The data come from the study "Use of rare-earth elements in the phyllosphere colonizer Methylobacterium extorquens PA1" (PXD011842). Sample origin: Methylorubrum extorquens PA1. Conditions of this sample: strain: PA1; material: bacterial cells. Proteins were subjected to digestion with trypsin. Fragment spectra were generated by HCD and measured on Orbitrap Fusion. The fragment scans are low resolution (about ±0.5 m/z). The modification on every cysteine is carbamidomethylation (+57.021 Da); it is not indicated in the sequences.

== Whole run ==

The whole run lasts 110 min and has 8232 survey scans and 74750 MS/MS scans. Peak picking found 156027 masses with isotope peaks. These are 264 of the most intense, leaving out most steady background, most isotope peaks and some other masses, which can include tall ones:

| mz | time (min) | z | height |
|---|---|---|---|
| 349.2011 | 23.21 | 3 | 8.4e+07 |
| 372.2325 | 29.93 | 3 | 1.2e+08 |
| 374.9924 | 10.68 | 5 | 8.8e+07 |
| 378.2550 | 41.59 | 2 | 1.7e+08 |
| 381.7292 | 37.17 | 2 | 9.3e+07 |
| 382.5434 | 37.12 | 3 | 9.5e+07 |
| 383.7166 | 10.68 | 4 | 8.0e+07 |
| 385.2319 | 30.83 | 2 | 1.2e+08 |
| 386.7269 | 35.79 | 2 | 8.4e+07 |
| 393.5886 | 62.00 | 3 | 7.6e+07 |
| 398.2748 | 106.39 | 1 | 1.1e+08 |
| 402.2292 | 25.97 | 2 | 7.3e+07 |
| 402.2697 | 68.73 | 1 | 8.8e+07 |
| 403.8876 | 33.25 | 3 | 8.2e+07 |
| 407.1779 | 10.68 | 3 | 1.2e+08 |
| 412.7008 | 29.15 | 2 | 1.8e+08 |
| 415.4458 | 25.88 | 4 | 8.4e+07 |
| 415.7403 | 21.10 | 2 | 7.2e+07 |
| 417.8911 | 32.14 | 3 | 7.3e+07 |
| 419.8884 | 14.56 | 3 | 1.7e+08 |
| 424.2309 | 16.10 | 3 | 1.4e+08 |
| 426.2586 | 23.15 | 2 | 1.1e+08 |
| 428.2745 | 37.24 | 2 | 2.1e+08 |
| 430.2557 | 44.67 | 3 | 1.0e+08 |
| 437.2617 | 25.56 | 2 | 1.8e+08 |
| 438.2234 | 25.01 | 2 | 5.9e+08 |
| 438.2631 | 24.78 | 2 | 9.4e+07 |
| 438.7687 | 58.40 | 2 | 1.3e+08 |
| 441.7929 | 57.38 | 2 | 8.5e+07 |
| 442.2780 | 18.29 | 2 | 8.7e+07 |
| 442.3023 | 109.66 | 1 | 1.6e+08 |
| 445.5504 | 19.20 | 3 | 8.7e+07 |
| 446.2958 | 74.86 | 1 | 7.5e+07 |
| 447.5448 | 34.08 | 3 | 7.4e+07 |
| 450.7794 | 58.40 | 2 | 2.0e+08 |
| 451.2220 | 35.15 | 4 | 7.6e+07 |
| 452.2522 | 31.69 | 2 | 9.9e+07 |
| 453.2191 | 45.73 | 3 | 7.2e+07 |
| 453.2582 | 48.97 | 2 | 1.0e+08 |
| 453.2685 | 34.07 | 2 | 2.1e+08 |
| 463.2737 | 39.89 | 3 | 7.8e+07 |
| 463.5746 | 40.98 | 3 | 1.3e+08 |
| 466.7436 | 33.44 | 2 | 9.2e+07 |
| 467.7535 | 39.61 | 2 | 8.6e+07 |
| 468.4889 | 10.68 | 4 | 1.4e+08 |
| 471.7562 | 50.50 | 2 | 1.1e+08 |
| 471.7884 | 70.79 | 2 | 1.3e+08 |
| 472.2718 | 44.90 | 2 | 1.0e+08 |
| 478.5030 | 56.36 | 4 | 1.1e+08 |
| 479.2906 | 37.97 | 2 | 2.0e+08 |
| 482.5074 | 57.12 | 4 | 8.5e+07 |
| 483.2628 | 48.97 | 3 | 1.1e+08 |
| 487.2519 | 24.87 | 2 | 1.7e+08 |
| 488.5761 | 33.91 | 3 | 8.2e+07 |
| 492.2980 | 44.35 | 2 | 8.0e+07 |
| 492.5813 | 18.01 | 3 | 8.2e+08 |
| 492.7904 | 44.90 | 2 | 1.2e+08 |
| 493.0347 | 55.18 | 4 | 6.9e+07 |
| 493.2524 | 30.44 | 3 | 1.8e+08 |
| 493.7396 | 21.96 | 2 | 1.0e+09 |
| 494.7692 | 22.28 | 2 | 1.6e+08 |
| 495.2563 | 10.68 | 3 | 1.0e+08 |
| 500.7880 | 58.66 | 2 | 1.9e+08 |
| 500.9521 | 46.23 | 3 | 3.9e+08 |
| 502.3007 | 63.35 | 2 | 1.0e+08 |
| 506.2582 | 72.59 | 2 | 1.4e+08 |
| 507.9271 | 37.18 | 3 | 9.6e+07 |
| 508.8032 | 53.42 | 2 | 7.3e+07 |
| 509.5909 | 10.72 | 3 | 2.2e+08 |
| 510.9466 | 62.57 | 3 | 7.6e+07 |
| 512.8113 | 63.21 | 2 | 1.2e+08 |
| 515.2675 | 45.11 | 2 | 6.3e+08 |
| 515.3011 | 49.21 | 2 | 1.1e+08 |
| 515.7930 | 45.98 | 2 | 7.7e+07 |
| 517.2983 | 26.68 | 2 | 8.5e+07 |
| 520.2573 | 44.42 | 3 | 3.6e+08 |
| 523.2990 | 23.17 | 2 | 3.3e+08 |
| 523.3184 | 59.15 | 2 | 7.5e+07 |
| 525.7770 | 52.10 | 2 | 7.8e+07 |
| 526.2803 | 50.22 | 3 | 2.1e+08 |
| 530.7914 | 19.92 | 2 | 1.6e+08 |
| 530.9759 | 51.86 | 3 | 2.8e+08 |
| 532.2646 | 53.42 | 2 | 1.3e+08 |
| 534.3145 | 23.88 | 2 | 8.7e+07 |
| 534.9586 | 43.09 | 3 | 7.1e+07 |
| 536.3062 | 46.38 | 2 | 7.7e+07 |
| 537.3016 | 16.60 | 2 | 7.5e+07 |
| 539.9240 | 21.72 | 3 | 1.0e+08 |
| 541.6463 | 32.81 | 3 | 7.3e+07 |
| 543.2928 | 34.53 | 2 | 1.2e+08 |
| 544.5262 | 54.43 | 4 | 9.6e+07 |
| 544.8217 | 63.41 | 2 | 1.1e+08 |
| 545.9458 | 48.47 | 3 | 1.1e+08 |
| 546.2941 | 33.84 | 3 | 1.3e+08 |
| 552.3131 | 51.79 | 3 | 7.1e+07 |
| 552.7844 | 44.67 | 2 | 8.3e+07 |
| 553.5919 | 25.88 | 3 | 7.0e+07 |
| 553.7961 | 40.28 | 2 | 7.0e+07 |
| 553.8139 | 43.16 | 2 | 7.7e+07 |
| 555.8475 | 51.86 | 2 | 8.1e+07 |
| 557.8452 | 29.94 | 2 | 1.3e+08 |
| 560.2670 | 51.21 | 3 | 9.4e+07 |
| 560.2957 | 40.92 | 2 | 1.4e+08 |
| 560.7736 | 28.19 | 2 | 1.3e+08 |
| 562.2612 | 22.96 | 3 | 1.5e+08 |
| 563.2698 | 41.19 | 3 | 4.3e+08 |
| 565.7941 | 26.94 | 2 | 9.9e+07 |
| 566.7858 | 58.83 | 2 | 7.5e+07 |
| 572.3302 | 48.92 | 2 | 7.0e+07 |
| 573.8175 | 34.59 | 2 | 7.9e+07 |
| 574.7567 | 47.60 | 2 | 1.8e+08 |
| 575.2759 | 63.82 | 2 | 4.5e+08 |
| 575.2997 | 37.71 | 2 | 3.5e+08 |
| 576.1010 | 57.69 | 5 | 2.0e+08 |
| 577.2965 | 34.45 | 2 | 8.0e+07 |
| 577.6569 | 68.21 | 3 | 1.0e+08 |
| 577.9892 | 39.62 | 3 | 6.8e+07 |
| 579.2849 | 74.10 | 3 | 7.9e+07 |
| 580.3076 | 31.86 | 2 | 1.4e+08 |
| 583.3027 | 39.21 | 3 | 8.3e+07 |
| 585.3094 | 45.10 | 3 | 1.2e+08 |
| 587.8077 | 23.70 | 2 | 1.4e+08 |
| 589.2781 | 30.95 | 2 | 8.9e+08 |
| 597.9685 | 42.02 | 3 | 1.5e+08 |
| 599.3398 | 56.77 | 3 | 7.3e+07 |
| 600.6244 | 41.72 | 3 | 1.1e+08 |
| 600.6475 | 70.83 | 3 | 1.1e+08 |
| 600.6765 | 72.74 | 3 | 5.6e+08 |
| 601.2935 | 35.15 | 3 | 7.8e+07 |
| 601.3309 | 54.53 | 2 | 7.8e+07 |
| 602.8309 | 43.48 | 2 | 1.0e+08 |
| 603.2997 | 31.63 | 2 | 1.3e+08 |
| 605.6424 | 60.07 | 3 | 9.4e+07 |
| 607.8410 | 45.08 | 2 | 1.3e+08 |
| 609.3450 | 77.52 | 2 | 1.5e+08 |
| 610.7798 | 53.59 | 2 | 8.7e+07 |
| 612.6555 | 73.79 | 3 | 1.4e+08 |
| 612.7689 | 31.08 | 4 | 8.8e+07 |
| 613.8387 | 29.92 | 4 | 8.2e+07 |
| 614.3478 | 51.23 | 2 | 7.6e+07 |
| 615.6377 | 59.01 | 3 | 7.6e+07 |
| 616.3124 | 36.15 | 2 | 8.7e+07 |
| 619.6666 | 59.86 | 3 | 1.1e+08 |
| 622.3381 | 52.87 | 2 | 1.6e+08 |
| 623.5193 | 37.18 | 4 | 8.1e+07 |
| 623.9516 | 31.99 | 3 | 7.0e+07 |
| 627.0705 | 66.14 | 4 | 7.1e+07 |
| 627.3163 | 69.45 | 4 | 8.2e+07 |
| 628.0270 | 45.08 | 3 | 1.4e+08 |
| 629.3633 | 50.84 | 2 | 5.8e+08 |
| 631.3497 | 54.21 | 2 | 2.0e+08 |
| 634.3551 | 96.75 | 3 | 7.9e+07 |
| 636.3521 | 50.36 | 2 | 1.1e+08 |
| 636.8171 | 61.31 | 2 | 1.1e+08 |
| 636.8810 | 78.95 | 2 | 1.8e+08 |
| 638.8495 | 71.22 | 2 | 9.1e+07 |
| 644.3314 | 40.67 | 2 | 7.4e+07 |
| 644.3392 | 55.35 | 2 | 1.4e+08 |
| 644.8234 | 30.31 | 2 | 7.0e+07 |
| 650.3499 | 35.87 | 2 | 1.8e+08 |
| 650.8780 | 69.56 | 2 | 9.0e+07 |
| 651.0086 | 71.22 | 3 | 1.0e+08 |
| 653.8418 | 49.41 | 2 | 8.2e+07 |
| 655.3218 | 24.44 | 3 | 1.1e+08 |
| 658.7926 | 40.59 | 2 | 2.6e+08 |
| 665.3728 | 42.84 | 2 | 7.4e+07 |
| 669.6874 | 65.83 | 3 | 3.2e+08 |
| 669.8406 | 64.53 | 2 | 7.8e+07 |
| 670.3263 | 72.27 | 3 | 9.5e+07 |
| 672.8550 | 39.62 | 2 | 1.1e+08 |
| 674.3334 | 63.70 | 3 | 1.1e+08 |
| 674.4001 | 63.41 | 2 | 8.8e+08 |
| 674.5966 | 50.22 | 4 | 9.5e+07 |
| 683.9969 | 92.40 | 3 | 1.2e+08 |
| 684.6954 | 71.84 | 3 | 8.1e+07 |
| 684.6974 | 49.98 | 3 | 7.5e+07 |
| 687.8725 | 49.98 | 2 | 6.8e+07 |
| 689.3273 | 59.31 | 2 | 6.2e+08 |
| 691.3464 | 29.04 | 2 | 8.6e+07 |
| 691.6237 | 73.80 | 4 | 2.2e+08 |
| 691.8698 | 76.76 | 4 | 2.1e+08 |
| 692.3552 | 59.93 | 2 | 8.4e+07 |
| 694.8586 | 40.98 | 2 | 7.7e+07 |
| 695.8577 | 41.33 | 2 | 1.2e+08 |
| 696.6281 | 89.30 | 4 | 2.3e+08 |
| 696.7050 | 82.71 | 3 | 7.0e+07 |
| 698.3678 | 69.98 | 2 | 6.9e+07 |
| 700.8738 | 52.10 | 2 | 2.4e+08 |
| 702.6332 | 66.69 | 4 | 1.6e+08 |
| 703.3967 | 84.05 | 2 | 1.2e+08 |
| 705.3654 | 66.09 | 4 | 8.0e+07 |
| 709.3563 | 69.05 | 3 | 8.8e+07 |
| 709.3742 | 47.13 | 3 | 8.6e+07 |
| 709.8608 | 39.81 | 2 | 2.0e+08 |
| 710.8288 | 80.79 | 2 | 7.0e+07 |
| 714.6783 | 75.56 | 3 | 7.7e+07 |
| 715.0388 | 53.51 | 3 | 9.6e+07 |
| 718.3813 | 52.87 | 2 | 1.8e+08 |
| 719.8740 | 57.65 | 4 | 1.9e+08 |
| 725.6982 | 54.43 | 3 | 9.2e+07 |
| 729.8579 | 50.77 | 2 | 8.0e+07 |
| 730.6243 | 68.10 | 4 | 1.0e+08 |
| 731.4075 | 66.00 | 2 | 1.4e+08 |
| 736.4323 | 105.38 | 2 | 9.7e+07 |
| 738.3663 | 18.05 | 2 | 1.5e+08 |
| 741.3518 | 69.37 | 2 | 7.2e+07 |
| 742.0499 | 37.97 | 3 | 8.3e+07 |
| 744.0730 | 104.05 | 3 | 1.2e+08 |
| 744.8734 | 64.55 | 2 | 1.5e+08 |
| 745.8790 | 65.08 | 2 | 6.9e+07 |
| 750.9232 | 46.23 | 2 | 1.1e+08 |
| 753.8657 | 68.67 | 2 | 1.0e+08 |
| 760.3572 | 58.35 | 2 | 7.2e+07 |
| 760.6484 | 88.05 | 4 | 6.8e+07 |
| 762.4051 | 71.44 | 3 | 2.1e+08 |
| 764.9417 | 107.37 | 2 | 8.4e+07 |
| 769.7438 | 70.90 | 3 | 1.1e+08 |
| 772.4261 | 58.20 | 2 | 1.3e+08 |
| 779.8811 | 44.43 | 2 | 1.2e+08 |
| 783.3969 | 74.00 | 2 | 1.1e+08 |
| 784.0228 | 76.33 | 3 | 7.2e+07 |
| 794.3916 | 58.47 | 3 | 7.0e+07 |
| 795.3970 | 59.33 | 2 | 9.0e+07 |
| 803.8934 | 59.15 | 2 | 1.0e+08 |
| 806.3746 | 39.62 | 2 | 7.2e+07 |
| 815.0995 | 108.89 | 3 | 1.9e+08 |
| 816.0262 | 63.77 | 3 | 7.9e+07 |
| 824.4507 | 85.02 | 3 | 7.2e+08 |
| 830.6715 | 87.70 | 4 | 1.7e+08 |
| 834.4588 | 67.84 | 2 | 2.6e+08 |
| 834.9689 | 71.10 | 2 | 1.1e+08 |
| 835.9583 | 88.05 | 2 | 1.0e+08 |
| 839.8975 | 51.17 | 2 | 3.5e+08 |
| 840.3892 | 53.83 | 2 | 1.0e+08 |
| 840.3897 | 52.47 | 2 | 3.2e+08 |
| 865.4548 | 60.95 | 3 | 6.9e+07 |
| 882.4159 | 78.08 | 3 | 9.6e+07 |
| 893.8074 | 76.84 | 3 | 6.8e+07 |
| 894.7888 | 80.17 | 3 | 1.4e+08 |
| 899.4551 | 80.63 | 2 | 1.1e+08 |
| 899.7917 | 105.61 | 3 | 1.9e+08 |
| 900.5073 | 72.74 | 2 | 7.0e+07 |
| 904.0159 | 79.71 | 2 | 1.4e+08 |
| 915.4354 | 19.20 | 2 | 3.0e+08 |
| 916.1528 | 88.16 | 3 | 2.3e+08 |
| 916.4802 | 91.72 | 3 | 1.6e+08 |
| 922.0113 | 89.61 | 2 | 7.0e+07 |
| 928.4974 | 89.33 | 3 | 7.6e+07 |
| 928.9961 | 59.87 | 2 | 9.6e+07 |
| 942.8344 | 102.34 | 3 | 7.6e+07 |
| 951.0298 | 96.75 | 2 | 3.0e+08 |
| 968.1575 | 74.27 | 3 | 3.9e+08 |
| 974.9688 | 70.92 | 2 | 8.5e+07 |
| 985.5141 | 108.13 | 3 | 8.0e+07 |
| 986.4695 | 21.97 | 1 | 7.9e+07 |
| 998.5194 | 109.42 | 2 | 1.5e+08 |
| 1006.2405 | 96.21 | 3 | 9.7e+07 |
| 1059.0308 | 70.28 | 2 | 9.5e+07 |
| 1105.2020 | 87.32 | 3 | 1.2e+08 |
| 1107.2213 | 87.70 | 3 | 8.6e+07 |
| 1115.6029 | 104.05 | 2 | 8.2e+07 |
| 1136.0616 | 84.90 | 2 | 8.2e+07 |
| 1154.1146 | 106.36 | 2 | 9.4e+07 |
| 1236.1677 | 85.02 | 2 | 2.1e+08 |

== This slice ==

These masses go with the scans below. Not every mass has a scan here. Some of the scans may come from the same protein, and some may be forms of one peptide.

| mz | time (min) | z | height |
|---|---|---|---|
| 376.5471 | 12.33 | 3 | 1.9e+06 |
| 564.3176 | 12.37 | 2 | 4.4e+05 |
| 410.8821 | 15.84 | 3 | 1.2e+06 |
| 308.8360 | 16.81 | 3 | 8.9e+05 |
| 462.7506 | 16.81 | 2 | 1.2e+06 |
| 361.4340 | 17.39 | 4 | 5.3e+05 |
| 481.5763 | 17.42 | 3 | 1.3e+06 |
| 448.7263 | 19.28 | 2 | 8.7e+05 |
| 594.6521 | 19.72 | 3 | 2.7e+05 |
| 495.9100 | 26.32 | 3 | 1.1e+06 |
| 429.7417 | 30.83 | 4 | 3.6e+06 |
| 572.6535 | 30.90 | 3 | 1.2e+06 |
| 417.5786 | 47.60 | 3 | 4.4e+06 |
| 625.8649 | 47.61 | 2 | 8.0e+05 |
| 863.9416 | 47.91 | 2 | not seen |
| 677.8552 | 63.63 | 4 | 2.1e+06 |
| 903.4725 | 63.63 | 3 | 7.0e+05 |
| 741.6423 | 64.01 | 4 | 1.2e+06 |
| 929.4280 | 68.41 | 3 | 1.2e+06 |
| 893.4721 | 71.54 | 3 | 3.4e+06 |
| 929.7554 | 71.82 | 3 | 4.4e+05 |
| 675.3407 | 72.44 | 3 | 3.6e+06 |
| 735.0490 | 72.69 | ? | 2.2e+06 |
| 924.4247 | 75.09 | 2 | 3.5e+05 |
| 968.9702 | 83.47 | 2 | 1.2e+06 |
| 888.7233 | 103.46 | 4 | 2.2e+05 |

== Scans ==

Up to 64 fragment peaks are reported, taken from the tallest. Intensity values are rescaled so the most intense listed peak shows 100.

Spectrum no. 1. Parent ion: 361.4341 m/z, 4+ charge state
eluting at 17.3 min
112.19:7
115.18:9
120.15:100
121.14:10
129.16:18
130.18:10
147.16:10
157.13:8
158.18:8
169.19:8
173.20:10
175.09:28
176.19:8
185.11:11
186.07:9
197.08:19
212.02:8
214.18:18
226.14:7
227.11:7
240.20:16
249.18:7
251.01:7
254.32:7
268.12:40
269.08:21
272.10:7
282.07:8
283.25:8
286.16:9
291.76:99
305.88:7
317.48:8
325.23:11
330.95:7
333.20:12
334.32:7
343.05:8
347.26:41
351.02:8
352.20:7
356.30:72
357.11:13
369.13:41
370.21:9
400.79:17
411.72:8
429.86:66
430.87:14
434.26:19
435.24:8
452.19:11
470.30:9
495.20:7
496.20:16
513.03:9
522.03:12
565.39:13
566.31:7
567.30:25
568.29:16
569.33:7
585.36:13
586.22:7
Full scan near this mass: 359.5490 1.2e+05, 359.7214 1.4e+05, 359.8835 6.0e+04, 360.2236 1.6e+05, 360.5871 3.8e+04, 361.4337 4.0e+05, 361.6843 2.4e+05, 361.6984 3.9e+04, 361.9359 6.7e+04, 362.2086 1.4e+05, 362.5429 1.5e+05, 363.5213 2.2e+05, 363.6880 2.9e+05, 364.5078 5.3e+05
Assignment: ERPSDFEGRPPR
Assignment confidence: secure, 99%
Runners-up: none
Source protein: Pseudouridine synthase (KEC54_21785, A0AAX3WC06, Methylorubrum extorquens)
Fragment ions: 120.15 = immonium F, 157.13 = y1-H2O, 175.09 = y1, 268.12 = b2-H2O, 272.10 = y2, 286.16 = b2, 291.76 = y5^2, 356.30 = y6^2, 369.13 = y3, 370.21 = y3 isotope, 429.86 = y7^2, 452.19 = b4-H2O, 470.30 = b4, 585.36 = b5

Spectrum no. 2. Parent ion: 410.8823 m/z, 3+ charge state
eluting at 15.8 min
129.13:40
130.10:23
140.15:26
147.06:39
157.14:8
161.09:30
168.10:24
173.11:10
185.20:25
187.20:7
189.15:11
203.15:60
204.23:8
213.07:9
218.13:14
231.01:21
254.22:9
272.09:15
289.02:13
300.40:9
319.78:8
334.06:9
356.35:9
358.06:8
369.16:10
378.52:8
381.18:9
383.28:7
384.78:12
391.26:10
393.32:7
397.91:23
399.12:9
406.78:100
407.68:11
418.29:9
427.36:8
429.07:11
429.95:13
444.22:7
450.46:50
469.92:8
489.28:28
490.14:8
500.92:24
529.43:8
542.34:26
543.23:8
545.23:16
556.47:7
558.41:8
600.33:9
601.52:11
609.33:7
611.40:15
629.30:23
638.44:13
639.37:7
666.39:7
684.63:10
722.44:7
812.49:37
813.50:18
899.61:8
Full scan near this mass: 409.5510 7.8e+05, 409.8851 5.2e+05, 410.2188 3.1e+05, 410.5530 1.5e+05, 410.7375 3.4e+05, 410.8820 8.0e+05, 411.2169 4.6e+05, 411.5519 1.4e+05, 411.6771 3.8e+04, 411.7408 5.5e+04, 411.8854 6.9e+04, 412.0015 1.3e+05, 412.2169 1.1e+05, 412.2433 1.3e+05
Assignment: TETSPDRPSLK
Assignment confidence: secure, 99%
Runners-up: none
Source protein: Uncharacterized protein (Mchl_0936, B7L263, Methylorubrum extorquens)
Fragment ions: 129.13 = y1-H2O, 147.06 = y1, 203.15 = a2, 213.07 = b2-H2O, 231.01 = b2, 358.06 = y6^2, 406.78 = y7^2, 444.22 = y4, 450.46 = y8^2, 500.92 = y9^2, 556.47 = y10-H2O^2, 600.33 = y5, 812.49 = y7, 813.50 = y7 isotope, 899.61 = y8

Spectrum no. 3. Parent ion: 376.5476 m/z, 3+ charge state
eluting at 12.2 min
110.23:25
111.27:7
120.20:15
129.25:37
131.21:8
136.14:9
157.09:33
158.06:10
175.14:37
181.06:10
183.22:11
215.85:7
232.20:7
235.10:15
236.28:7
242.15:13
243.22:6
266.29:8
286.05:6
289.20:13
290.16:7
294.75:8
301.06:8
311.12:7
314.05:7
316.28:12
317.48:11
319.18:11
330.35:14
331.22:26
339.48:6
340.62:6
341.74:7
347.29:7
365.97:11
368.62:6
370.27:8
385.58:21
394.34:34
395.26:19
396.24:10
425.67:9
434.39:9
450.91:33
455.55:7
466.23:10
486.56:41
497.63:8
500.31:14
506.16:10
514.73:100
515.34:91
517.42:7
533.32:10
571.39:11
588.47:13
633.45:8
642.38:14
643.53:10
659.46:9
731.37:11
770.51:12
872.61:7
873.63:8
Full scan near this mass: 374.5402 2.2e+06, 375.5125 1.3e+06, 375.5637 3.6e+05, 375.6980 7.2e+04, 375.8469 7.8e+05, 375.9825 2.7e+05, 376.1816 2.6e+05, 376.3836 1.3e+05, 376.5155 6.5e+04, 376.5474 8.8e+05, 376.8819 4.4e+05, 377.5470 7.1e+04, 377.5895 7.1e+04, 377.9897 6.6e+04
Assignment: VGAIQAAGERR
Assignment confidence: secure, 99%
Runners-up: none
Source protein: Pseudouridine synthase (KEC54_21785, A0AAX3WC06, Methylorubrum extorquens)
Fragment ions: 129.25 = a2, 157.09 = b2, 175.14 = y1, 235.10 = b5^2, 294.75 = y5^2, 301.06 = y8^3, 330.35 = y6^2, 331.22 = y2, 394.34 = y7^2, 450.91 = y8^2, 486.56 = y9^2, 500.31 = y4-NH3, 514.73 = y10^2, 517.42 = y4, 588.47 = y5, 659.46 = y6

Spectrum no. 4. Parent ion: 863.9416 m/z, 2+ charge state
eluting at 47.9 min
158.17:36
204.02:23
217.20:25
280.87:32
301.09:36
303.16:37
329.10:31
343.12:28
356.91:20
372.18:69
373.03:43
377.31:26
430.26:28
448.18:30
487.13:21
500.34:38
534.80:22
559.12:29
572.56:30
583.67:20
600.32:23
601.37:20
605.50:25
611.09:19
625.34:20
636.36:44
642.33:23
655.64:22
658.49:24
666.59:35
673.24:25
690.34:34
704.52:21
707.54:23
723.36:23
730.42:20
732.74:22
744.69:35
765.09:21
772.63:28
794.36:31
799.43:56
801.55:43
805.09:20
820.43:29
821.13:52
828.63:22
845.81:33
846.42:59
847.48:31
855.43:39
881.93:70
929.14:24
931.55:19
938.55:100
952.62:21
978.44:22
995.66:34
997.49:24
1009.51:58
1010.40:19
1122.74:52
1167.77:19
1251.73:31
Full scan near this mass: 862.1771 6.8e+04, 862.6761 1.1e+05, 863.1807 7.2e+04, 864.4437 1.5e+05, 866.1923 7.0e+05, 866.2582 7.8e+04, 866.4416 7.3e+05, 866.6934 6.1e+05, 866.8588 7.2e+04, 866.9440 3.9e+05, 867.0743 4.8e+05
Assignment: FDGGVELAGSASPHVVGK
Assignment confidence: secure, 99%
Runners-up: none
Source protein: OsmC family protein (KEC54_23915, A0AAX3WEZ6, Methylorubrum extorquens)
Fragment ions: 204.02 = y2, 303.16 = y3, 377.31 = b4, 636.36 = y6, 690.34 = a7, 704.52 = y15^2, 723.36 = y7, 794.36 = y8, 846.42 = b9, 847.48 = b9 isotope, 938.55 = y10, 1009.51 = y11, 1010.40 = y11 isotope, 1122.74 = y12, 1251.73 = y13

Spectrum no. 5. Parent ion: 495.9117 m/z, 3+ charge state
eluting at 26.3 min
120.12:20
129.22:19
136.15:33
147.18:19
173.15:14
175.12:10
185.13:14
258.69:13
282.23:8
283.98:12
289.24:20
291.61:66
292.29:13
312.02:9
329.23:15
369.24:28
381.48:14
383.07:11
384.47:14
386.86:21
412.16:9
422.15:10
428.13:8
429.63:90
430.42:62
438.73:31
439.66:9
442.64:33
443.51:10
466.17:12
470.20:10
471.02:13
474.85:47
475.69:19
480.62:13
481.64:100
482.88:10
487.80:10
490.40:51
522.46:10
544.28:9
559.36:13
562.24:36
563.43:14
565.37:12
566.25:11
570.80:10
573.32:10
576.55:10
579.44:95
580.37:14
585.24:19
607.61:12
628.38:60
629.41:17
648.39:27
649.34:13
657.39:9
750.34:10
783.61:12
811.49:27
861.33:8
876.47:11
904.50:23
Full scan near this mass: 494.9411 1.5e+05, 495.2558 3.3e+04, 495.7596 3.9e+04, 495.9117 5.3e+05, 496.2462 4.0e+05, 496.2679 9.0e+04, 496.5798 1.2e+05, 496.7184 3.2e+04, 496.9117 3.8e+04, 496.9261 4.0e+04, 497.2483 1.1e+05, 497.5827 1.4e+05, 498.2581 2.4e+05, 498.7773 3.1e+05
Relative to scan 1, this peptide measures about 43.01 Da heavier. The peaks in common include that scan's y1, y3 and y7^2. Moved by the same mass: scan 1's b2 to 329.23, b5 to 628.38.
Assignment: [+43.0058]-ERPSDFEGRPPR
Assignment confidence: favoured, 80%
Runners-up: another sequence or form, outside chance, 20%
Source protein: Pseudouridine synthase (KEC54_21785, A0AAX3WC06, Methylorubrum extorquens), if the peptide is right
Fragment ions: 120.12 = immonium F, 173.15 = b1, 175.12 = y1, 329.23 = b2, 369.24 = y3, 429.63 = y7^2, 438.73 = y11^3, 481.64 = b8^2, 490.40 = p-H2O^3, 559.36 = b9^2, 565.37 = y5-NH3, 579.44 = y10^2, 628.38 = b5, 629.41 = b5 isotope, 657.39 = y11^2, 904.50 = b7

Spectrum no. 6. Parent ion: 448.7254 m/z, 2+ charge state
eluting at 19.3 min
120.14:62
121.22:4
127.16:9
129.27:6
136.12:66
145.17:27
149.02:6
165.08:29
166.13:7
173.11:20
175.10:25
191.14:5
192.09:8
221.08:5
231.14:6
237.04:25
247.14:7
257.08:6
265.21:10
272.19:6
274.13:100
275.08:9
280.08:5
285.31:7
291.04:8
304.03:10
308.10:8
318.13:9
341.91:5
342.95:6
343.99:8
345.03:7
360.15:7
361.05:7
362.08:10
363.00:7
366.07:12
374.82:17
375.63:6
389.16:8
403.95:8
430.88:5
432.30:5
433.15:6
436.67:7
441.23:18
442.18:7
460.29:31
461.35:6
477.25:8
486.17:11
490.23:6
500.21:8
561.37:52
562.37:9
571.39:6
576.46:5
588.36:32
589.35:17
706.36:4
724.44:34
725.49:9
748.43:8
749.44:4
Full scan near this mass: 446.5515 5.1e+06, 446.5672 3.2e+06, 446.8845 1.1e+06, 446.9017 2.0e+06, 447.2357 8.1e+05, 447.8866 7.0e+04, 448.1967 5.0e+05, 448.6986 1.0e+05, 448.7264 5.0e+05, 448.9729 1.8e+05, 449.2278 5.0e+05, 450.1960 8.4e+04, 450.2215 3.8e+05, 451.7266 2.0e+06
Assignment: ATYTADVR
Assignment confidence: secure, 99%
Runners-up: none
Source protein: OsmC family protein (KEC54_23915, A0AAX3WEZ6, Methylorubrum extorquens)
Fragment ions: 136.12 = immonium Y, 145.17 = a2, 173.11 = b2, 175.10 = y1, 274.13 = y2, 308.10 = a3, 318.13 = b3-H2O, 389.16 = y3, 460.29 = y4, 461.35 = y4 isotope, 490.23 = b5-H2O, 561.37 = y5, 562.37 = y5 isotope, 706.36 = y6-H2O, 724.44 = y6, 725.49 = y6 isotope

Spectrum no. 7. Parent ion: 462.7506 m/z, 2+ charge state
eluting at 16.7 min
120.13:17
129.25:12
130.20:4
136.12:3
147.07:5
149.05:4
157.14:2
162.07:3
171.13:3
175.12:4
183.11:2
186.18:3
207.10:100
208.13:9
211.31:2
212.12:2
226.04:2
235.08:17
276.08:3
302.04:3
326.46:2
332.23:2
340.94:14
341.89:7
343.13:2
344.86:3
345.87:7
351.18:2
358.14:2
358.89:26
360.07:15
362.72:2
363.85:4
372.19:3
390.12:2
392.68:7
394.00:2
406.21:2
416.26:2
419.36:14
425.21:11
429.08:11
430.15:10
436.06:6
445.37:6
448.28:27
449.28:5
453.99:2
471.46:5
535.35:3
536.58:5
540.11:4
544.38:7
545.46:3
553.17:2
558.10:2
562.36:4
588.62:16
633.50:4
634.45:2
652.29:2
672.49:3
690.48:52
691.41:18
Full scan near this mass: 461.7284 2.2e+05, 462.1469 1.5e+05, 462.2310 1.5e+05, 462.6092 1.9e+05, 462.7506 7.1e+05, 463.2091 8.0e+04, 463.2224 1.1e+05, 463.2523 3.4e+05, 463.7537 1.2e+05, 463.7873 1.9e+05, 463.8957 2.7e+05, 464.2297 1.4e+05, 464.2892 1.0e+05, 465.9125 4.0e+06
Assignment: SFGGKPGFK
Assignment confidence: secure, 99%
Runners-up: none
Source protein: Pseudouridine synthase (KEC54_21785, A0AAX3WC06, Methylorubrum extorquens)
Fragment ions: 120.13 = immonium F, 129.25 = y1-H2O, 147.07 = y1, 207.10 = a2, 235.08 = b2, 351.18 = y3, 419.36 = y8^2, 448.28 = y4, 633.50 = y6, 690.48 = y7, 691.41 = y7 isotope

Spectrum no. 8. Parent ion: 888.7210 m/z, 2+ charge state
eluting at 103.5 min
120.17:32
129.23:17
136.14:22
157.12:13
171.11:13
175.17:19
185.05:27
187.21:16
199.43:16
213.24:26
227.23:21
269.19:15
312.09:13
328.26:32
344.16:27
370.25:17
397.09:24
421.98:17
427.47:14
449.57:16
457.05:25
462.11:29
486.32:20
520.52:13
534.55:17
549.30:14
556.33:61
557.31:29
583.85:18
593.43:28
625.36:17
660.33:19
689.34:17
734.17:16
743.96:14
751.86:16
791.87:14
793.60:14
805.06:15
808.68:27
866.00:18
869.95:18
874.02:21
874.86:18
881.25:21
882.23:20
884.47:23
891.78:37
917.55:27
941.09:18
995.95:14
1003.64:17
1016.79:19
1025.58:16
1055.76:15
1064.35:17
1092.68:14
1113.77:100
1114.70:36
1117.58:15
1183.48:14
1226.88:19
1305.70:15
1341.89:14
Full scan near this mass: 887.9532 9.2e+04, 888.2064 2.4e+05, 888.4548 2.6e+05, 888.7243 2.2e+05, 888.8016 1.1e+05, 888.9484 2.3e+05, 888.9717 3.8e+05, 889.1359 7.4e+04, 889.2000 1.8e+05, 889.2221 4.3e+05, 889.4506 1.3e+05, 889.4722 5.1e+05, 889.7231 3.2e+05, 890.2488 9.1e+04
Assignment: no peptide assigned

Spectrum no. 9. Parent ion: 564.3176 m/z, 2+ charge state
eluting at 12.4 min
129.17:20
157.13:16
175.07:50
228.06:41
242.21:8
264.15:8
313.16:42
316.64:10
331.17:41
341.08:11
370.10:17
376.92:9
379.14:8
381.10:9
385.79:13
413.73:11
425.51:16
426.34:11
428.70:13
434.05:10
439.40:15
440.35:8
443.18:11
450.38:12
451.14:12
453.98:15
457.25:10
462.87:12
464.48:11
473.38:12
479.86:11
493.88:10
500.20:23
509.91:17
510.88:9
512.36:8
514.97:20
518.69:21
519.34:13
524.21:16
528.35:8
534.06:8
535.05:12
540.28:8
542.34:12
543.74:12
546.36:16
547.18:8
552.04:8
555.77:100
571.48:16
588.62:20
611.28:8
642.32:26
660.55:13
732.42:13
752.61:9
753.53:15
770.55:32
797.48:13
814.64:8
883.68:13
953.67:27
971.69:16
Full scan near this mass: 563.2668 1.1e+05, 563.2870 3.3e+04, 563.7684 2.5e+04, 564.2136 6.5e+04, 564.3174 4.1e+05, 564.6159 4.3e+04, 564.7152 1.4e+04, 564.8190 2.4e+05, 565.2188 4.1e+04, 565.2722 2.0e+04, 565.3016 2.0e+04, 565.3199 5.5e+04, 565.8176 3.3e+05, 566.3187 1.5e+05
Same neutral mass as scan 3, in a different charge state and at about the same time. Recurring here: scan 3's b2, y1, y2 and y10^2.
Assignment: VGAIQAAGERR
Assignment confidence: secure, 99%
Runners-up: none
Source protein: Pseudouridine synthase (KEC54_21785, A0AAX3WC06, Methylorubrum extorquens)
Fragment ions: 129.17 = a2, 157.13 = b2, 175.07 = y1, 228.06 = b3, 313.16 = y2-H2O or a4, 331.17 = y2, 341.08 = b4, 512.36 = a6, 514.97 = y10^2, 540.28 = b6, 555.77 = p-H2O^2, 611.28 = b7, 642.32 = y6-NH3, 797.48 = b9, 953.67 = b10, 971.69 = y9

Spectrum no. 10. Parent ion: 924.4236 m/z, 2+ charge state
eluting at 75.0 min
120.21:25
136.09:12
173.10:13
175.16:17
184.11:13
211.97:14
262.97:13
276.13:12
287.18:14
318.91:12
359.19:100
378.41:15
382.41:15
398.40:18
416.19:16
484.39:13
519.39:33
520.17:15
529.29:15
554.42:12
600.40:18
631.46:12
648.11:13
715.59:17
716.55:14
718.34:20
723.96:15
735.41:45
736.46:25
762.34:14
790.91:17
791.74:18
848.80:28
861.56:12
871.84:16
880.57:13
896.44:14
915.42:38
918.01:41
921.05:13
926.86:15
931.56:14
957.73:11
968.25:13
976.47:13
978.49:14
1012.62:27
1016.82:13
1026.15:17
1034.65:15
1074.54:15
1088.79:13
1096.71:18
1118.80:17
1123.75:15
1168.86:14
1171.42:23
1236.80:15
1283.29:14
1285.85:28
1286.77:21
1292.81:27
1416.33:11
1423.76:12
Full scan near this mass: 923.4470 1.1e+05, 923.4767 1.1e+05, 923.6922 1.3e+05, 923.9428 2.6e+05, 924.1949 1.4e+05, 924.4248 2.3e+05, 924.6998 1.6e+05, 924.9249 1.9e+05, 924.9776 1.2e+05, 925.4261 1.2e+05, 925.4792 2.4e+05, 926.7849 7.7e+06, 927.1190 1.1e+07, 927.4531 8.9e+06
Assignment: N[+0.9840]GQDFGTDSPLDAGIPSR
Assignment confidence: secure, 98%
Runners-up: none
Source protein: Uncharacterized protein (Mchl_0936, B7L263, Methylorubrum extorquens)
Fragment ions: 120.21 = immonium F, 173.10 = b2, 175.16 = y1, 359.19 = y3, 416.19 = b4, 529.29 = y5, 600.40 = y6, 915.42 = p-H2O^2, 1012.62 = y10

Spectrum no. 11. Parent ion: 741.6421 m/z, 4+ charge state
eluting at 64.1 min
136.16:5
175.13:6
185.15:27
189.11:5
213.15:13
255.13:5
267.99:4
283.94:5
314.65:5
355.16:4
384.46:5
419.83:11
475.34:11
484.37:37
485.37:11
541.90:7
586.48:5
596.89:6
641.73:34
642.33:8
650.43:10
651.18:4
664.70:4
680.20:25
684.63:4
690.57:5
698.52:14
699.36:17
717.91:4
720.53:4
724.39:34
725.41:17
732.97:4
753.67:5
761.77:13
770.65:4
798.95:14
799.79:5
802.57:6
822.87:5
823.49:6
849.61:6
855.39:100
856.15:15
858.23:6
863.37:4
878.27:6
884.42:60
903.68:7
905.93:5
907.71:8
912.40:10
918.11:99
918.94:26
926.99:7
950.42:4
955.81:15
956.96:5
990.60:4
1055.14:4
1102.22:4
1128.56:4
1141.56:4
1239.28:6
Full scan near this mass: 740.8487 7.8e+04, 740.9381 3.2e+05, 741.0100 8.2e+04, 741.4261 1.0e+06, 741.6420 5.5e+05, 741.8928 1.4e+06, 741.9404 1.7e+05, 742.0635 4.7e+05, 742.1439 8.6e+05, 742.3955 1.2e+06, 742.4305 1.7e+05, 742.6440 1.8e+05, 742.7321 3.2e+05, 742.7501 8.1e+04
Assignment: VLTSPAINVTDADRITVDDEPLPARER
Assignment confidence: secure, 99%
Runners-up: none
Source protein: Pseudouridine synthase (KEC54_21785, A0AAX3WC06, Methylorubrum extorquens)
Fragment ions: 175.13 = y1, 185.15 = a2, 213.15 = b2, 314.65 = y5^2, 419.83 = y7^2, 484.37 = y8^2, 541.90 = y9^2, 699.36 = y12^2, 724.39 = y6-NH3, 725.41 = y6-NH3 isotope, 761.77 = y20^3, 855.39 = y23^3, 884.42 = b17^2 or y24^3, 918.11 = y25^3 or y16-H2O^2, 926.99 = y16^2, 955.81 = y26^3, 1141.56 = y20^2

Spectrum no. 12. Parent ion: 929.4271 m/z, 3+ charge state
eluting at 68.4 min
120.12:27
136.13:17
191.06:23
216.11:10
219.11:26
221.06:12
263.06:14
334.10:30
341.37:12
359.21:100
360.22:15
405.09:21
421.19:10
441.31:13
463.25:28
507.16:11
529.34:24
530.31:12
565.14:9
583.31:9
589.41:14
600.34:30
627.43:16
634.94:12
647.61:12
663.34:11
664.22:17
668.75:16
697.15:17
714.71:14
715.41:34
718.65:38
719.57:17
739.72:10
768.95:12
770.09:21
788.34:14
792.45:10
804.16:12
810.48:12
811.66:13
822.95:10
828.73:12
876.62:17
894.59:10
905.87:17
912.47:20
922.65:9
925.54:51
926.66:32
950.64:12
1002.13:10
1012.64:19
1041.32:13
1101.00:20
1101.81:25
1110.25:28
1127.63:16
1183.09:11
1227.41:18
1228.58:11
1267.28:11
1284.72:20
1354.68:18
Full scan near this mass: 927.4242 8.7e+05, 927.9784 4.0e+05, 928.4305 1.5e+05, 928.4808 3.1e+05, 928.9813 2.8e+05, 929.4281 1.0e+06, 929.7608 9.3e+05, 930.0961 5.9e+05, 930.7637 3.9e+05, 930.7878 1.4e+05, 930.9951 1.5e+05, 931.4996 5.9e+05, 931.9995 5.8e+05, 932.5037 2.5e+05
Against scan 10, this peptide measures about 938.43 Da heavier. Recurring here: scan 10's y3, y5, y6 and y10. Shifted by that mass: that scan's b4 to 1354.68 (b12 here).
Assignment: AFDAYTDRNGQDFGTDSPLDAGIPSR
Assignment confidence: secure, 99%
Runners-up: none
Source protein: Uncharacterized protein (Mchl_0936, B7L263, Methylorubrum extorquens)
Fragment ions: 120.12 = immonium F, 136.13 = immonium Y, 191.06 = a2, 219.11 = b2, 334.10 = b3, 359.21 = y3, 360.22 = y3 isotope, 405.09 = b4, 463.25 = y9^2, 529.34 = y5, 583.31 = y6-NH3, 600.34 = y6, 715.41 = y7, 810.48 = y8-H2O, 912.47 = a8, 925.54 = y9, 926.66 = y9 isotope, 1002.13 = y19^2, 1012.64 = y10, 1110.25 = y21^2, 1127.63 = y11, 1227.41 = y23^2, 1228.58 = y12, 1284.72 = y24^2, 1354.68 = b12

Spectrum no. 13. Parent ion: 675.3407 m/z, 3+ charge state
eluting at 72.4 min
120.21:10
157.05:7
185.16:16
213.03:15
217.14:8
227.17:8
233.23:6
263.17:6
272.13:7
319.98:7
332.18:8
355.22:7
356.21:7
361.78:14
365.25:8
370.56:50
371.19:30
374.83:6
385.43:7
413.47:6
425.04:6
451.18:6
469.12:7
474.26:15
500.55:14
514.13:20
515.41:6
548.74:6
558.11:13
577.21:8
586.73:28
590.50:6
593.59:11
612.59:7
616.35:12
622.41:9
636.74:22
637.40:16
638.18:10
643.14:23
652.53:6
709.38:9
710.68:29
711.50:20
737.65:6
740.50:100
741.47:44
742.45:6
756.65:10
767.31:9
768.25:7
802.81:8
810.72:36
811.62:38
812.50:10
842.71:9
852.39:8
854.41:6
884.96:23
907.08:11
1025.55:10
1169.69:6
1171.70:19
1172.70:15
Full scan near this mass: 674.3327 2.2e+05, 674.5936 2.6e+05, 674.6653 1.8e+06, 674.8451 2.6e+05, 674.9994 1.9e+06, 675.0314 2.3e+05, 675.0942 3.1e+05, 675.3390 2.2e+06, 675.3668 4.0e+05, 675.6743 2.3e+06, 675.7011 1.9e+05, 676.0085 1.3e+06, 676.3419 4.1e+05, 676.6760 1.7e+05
Assignment: DPEGRPTVFDGLPEELPR
Assignment confidence: secure, 99%
Runners-up: none
Source protein: Pseudouridine synthase (KEC54_21785, A0AAX3WC06, Methylorubrum extorquens)
Fragment ions: 120.21 = immonium F, 157.05 = y1-H2O, 185.16 = a2, 213.03 = b2, 272.13 = y2, 370.56 = y6^2, 385.43 = y3, 500.55 = b9^2, 514.13 = y4, 548.74 = b10-H2O^2, 558.11 = b10^2, 586.73 = y10^2 or b11^2, 636.74 = y11^2, 637.40 = y17^3, 643.14 = b12^2 or y5, 652.53 = b6, 740.50 = y6, 741.47 = y6 isotope, 811.62 = b15-H2O^2, 852.39 = b8, 1025.55 = y9, 1171.70 = b11

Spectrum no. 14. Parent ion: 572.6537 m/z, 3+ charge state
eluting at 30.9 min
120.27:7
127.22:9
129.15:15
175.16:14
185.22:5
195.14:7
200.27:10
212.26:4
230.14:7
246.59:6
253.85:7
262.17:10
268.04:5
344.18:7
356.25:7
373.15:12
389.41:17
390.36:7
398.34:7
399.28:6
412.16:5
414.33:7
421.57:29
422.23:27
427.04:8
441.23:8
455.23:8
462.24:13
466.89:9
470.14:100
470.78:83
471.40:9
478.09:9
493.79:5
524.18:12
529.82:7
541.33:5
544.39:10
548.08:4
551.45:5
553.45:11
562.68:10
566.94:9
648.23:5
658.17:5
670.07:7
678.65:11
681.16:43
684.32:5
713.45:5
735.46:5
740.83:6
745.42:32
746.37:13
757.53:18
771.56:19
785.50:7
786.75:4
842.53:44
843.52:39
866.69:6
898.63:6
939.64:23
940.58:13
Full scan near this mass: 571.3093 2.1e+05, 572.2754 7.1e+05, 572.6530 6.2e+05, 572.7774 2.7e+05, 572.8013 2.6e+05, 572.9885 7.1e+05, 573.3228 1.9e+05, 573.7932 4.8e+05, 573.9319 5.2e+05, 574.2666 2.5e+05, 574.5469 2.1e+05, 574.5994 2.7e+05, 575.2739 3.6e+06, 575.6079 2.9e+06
Assignment: AGARPAPRPPSPTVWR
Assignment confidence: secure, 99%
Runners-up: none
Source protein: Pseudouridine synthase (KEC54_21785, A0AAX3WC06, Methylorubrum extorquens)
Fragment ions: 129.15 = b2, 175.16 = y1, 200.27 = b3, 356.25 = b4, 389.41 = b8^2, 470.14 = y8^2, 529.82 = b11^2, 544.39 = y4-NH3, 566.94 = p-H2O^3, 678.65 = b14^2, 681.16 = y12^2, 745.42 = y6, 746.37 = y6 isotope, 771.56 = b15^2, 842.53 = y7, 939.64 = y8, 940.58 = y8 isotope

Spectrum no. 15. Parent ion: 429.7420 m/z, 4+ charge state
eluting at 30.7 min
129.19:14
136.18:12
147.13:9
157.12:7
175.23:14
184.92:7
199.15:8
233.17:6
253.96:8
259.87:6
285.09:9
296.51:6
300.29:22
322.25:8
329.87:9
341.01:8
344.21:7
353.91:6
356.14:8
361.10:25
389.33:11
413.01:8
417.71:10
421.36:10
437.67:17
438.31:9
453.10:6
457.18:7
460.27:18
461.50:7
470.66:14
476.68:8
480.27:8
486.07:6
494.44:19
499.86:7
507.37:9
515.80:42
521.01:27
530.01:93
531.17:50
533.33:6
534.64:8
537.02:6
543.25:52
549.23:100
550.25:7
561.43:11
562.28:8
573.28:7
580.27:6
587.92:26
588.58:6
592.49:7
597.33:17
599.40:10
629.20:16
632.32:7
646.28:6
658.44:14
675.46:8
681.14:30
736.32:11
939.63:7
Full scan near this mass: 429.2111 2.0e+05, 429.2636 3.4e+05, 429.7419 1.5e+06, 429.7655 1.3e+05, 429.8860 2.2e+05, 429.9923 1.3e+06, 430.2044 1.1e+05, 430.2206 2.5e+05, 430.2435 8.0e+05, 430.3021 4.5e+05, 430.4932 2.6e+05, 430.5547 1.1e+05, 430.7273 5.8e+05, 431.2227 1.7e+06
Same neutral mass as scan 14, at another charge and at about the same time. Recurring here: scan 14's b2, b4, b8^2, b11^2, y1, y8 and y12^2.
Assignment: AGARPAPRPPSPTVWR
Assignment confidence: secure, 99%
Runners-up: none
Source protein: Pseudouridine synthase (KEC54_21785, A0AAX3WC06, Methylorubrum extorquens)
Fragment ions: 129.19 = b2, 175.23 = y1, 329.87 = y5^2, 344.21 = y2-NH3, 356.14 = b4, 389.33 = b8^2, 460.27 = y3, 470.66 = y8^2, 507.37 = b6-NH3, 521.01 = b11-H2O^2, 530.01 = b11^2, 549.23 = y15^3, 561.43 = y4, 587.92 = y10-H2O^2, 597.33 = y10^2, 629.20 = b13^2, 658.44 = y5, 681.14 = y12^2, 939.63 = y8

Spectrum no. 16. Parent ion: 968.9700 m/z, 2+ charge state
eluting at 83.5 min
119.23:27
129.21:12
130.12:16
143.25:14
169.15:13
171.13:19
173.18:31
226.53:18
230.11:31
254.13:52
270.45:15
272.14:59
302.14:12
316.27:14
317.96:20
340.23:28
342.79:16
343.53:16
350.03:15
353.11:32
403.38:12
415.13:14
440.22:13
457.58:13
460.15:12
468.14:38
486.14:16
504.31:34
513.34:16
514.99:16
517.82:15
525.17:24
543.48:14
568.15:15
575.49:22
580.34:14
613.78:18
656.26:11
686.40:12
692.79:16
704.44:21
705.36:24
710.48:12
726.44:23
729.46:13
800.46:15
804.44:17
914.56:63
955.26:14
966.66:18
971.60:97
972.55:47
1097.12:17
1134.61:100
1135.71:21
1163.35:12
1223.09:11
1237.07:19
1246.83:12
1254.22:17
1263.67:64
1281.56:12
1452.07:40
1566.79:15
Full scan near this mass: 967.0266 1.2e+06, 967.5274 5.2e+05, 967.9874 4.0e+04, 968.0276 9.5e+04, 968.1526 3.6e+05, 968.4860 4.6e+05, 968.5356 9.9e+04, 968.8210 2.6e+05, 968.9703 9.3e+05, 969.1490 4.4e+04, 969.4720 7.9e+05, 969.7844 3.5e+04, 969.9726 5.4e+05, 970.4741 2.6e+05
Assignment: GLTVDGMEYGPIEATLDR
Assignment confidence: secure, 99%
Runners-up: none
Source protein: Pseudouridine synthase (KEC54_21785, A0AAX3WC06, Methylorubrum extorquens)
Fragment ions: 143.25 = a2, 171.13 = b2, 254.13 = b3-H2O, 272.14 = b3, 403.38 = y3, 504.31 = y4, 575.49 = y5, 656.26 = b7-H2O, 686.40 = y6-H2O, 704.44 = y6, 726.44 = y13^2, 800.46 = y7-NH3, 914.56 = y8, 971.60 = y9, 972.55 = y9 isotope, 1134.61 = y10, 1135.71 = y10 isotope, 1263.67 = y11, 1566.79 = y14

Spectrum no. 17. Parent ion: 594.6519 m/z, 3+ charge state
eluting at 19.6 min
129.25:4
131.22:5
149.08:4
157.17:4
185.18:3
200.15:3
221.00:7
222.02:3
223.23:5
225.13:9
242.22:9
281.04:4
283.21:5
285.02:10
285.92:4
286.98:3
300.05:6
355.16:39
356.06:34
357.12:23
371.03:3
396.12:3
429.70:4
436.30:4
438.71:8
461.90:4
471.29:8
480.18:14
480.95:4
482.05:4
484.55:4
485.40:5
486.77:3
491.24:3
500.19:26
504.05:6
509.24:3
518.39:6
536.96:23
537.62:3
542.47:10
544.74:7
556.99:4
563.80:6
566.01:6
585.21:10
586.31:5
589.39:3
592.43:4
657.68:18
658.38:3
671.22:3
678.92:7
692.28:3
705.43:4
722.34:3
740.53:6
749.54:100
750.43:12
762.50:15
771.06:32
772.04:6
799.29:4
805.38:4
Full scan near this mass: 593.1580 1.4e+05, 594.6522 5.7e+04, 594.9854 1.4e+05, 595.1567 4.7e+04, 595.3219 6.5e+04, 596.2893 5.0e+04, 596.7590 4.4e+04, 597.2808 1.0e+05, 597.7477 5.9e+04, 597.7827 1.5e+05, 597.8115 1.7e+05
Assignment: no peptide assigned

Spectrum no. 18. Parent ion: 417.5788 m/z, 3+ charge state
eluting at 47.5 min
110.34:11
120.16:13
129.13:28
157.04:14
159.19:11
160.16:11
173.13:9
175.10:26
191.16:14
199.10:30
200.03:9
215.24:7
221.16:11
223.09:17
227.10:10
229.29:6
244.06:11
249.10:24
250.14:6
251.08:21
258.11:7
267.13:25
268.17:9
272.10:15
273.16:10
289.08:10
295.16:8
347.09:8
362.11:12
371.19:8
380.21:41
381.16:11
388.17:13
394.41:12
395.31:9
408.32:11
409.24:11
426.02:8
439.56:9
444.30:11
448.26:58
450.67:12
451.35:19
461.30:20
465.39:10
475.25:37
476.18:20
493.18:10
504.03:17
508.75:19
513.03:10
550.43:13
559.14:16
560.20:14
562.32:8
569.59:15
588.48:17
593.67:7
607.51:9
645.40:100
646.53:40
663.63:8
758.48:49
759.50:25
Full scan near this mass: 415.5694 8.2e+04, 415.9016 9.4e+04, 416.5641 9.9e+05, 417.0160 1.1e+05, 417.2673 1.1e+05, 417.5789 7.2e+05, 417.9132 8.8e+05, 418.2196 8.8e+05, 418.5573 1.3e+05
Assignment: ILEHLGLSVNR
Assignment confidence: secure, 99%
Runners-up: none
Source protein: Pseudouridine synthase (KEC54_21785, A0AAX3WC06, Methylorubrum extorquens)
Fragment ions: 175.10 = y1, 199.10 = a2, 289.08 = y2, 380.21 = y7^2 or y10^3, 388.17 = y3, 448.26 = y8^2, 475.25 = y4, 513.03 = y9^2, 569.59 = y10^2, 645.40 = y6, 646.53 = y6 isotope, 758.48 = y7, 759.50 = y7 isotope

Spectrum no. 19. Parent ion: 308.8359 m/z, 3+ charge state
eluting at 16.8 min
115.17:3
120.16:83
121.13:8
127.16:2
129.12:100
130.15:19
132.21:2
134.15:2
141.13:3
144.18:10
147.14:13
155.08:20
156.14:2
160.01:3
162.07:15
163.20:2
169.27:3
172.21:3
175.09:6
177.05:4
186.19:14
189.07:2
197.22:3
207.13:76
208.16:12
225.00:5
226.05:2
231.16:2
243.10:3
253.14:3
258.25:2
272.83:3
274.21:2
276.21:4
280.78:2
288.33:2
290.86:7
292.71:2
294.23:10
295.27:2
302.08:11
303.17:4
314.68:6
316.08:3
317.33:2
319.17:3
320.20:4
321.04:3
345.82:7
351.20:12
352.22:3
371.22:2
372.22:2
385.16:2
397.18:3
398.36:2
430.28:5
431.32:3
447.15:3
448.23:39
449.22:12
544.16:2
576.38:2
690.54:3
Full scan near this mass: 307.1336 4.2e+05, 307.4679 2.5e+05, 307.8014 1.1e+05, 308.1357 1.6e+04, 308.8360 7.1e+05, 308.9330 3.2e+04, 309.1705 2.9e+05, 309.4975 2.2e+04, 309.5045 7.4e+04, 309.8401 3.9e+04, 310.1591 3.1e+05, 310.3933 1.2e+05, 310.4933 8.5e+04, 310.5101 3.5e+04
The same neutral mass as scan 7, in a different charge state and at about the same time. The peaks in common include scan 7's y1, y3, y4 and y7.
Assignment: SFGGKPGFK
Assignment confidence: secure, 99%
Runners-up: none
Source protein: Pseudouridine synthase (KEC54_21785, A0AAX3WC06, Methylorubrum extorquens)
Fragment ions: 120.16 = immonium F, 129.12 = y1-H2O, 147.14 = y1, 207.13 = a2, 294.23 = y2, 345.82 = y7^2, 351.20 = y3, 352.22 = y3 isotope, 448.23 = y4, 449.22 = y4 isotope, 576.38 = y5, 690.54 = y7

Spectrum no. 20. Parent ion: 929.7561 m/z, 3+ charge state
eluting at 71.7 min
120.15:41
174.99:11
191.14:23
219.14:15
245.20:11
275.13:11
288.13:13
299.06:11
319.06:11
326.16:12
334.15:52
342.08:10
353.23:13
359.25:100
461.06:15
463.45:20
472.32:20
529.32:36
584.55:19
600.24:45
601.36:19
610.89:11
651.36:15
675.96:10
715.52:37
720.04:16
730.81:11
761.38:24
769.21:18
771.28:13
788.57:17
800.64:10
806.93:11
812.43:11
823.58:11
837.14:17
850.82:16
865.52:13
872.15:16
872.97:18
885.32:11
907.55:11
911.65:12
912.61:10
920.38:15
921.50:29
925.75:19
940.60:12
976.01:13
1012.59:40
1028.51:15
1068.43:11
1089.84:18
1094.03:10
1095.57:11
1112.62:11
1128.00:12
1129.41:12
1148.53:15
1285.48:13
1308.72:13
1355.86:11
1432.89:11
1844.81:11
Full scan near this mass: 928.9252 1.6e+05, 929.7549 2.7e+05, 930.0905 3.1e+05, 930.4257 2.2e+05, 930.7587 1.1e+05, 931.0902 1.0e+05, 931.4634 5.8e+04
Compared with scan 12, this peptide measures about 0.99 Da heavier. Recurring here: that scan's b2, b3, y3, y5, y6, y7, y9^2 and y10.
Assignment: AFDAYTDRN[+0.9840]GQDFGTDSPLDAGIPSR
Assignment confidence: probable, 90%
Runners-up: none
Source protein: Uncharacterized protein (Mchl_0936, B7L263, Methylorubrum extorquens)
Fragment ions: 120.15 = immonium F, 191.14 = a2, 219.14 = b2, 245.20 = y2-NH3, 334.15 = b3, 359.25 = y3, 463.45 = y9^2, 472.32 = y4, 529.32 = y5, 600.24 = y6, 601.36 = y6 isotope, 651.36 = b6-H2O, 715.52 = y7, 907.55 = y9-H2O, 1012.59 = y10, 1112.62 = b10, 1285.48 = y24^2 or y13, 1844.81 = b17-H2O

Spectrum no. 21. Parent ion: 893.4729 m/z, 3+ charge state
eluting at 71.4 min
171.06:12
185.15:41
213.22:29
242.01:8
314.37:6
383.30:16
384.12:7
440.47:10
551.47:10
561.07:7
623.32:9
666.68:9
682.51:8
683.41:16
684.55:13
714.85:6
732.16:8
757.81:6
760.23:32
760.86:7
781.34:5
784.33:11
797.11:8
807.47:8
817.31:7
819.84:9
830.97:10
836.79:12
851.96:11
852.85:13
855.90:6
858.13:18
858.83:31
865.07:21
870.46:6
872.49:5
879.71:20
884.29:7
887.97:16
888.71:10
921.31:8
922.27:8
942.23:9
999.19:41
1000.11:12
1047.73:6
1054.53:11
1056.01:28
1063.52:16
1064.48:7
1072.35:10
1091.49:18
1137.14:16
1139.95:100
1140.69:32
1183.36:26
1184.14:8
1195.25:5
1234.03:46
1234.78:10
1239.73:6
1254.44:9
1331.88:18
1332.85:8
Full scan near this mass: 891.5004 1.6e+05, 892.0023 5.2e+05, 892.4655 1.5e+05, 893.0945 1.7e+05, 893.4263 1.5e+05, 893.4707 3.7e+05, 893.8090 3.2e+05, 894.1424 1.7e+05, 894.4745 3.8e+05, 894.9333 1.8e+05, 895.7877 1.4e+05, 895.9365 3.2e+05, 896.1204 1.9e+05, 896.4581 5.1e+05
Against scan 11, this peptide measures about 285.14 Da lighter. Shared peaks include scan 11's b2. Shifted by that mass, divided by the ion's charge: that scan's y20^3 to 666.68 (y18^3 here), y23^3 to 760.23 (y21^3 here).
Assignment: VLTSPAINVTDADRITVDDEPLPAR
Assignment confidence: secure, 99%
Runners-up: none
Source protein: Pseudouridine synthase (KEC54_21785, A0AAX3WC06, Methylorubrum extorquens)
Fragment ions: 185.15 = a2, 213.22 = b2, 314.37 = b3, 383.30 = b4-H2O, 551.47 = b6-H2O, 666.68 = y18^3, 760.23 = y21^3, 784.33 = y14^2 or b15^2, 942.23 = y17^2, 999.19 = y18^2 or b19^2, 1054.53 = b20-H2O^2, 1056.01 = y19^2, 1063.52 = b20^2, 1091.49 = y20^2, 1139.95 = y21^2, 1183.36 = y22^2, 1234.03 = y23^2

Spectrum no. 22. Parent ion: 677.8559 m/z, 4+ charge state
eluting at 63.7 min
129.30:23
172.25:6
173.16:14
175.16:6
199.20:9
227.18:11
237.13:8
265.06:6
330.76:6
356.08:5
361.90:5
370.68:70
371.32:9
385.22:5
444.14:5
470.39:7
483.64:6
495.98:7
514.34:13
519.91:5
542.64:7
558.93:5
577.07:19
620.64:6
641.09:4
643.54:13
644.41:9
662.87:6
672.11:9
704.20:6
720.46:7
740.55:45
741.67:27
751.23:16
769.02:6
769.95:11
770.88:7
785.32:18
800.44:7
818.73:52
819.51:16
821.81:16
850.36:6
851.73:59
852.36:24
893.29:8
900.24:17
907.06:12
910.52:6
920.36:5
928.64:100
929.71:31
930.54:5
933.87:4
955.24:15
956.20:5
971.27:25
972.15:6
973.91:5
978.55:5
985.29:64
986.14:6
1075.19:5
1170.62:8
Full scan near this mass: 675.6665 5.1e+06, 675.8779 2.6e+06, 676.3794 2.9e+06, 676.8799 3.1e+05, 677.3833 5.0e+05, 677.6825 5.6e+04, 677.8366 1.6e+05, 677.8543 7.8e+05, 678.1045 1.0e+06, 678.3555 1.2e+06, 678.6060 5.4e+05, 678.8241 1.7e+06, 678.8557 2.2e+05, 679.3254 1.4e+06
Relative to scan 13, this peptide measures about 684.39 Da heavier. The peaks in common include scan 13's y3, y4, y6 and y6^2. Shifted by that mass, divided by the ion's charge: that scan's b10^2 to 900.24 (b17^2 here).
Assignment: GVVTTARDPEGRPTVFDGLPEELPR
Assignment confidence: secure, 99%
Runners-up: none
Source protein: Pseudouridine synthase (KEC54_21785, A0AAX3WC06, Methylorubrum extorquens)
Fragment ions: 129.30 = a2, 175.16 = y1, 370.68 = y6^2, 385.22 = y3, 514.34 = y4, 620.64 = b12^2, 643.54 = y5, 740.55 = y6, 741.67 = y6 isotope, 751.23 = y20^3, 769.02 = b15^2, 800.44 = b8, 818.73 = y22^3, 851.73 = y23^3, 900.24 = b17^2, 910.52 = y8, 928.64 = b18^2, 955.24 = y17^2, 985.29 = b19^2

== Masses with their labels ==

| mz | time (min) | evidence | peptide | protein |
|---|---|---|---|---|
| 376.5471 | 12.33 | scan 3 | VGAIQAAGERR | Pseudouridine synthase (A0AAX3WC06) |
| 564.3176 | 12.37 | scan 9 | VGAIQAAGERR | Pseudouridine synthase (A0AAX3WC06) |
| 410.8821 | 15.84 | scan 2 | TETSPDRPSLK | Uncharacterized protein (B7L263) |
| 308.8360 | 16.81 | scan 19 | SFGGKPGFK | Pseudouridine synthase (A0AAX3WC06) |
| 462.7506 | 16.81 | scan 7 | SFGGKPGFK | Pseudouridine synthase (A0AAX3WC06) |
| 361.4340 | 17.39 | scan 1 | ERPSDFEGRPPR | Pseudouridine synthase (A0AAX3WC06) |
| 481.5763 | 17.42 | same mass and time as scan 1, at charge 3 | ERPSDFEGRPPR | Pseudouridine synthase (A0AAX3WC06) |
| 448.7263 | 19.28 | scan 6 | ATYTADVR | OsmC family protein (A0AAX3WEZ6) |
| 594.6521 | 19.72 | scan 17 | unassigned | - |
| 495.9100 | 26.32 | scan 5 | [+43.0058]-ERPSDFEGRPPR (uncertain) | Pseudouridine synthase (A0AAX3WC06), if the peptide is right |
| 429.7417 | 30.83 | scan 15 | AGARPAPRPPSPTVWR | Pseudouridine synthase (A0AAX3WC06) |
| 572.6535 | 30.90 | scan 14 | AGARPAPRPPSPTVWR | Pseudouridine synthase (A0AAX3WC06) |
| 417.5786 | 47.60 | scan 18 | ILEHLGLSVNR | Pseudouridine synthase (A0AAX3WC06) |
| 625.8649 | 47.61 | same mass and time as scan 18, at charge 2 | ILEHLGLSVNR | Pseudouridine synthase (A0AAX3WC06) |
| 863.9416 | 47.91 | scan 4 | FDGGVELAGSASPHVVGK | OsmC family protein (A0AAX3WEZ6) |
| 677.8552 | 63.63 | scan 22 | GVVTTARDPEGRPTVFDGLPEELPR | Pseudouridine synthase (A0AAX3WC06) |
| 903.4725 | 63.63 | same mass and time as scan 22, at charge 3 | GVVTTARDPEGRPTVFDGLPEELPR | Pseudouridine synthase (A0AAX3WC06) |
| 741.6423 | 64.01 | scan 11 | VLTSPAINVTDADRITVDDEPLPARER | Pseudouridine synthase (A0AAX3WC06) |
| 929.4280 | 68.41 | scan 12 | AFDAYTDRNGQDFGTDSPLDAGIPSR | Uncharacterized protein (B7L263) |
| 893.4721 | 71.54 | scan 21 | VLTSPAINVTDADRITVDDEPLPAR | Pseudouridine synthase (A0AAX3WC06) |
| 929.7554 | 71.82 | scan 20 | AFDAYTDRN[+0.9840]GQDFGTDSPLDAGIPSR | Uncharacterized protein (B7L263) |
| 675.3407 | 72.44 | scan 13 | DPEGRPTVFDGLPEELPR | Pseudouridine synthase (A0AAX3WC06) |
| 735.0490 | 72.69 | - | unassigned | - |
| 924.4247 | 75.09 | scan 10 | N[+0.9840]GQDFGTDSPLDAGIPSR | Uncharacterized protein (B7L263) |
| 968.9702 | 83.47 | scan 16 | GLTVDGMEYGPIEATLDR | Pseudouridine synthase (A0AAX3WC06) |
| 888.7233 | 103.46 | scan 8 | unassigned | - |

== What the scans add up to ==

- Scans 1, 3, 7, 9, 11, 13, 14, 15, 16, 18, 19, 21 and 22: 10 peptides of Pseudouridine synthase (KEC54_21785, A0AAX3WC06, Methylorubrum extorquens). These scans cover residues 54-80, 91-115, 172-189, 212-222, 330-345, 379-389, 500-511 and 593-601 of its 674 residues. Scan 5 may belong here too.
- Scans 2, 10, 12 and 20: 3 peptides of Uncharacterized protein (Mchl_0936, B7L263, Methylorubrum extorquens). These scans cover residues 2-38 of its 134 residues.
- Scans 4 and 6: 2 peptides of OsmC family protein (KEC54_23915, A0AAX3WEZ6, Methylorubrum extorquens). These scans cover residues 2-9 and 31-48 of its 150 residues.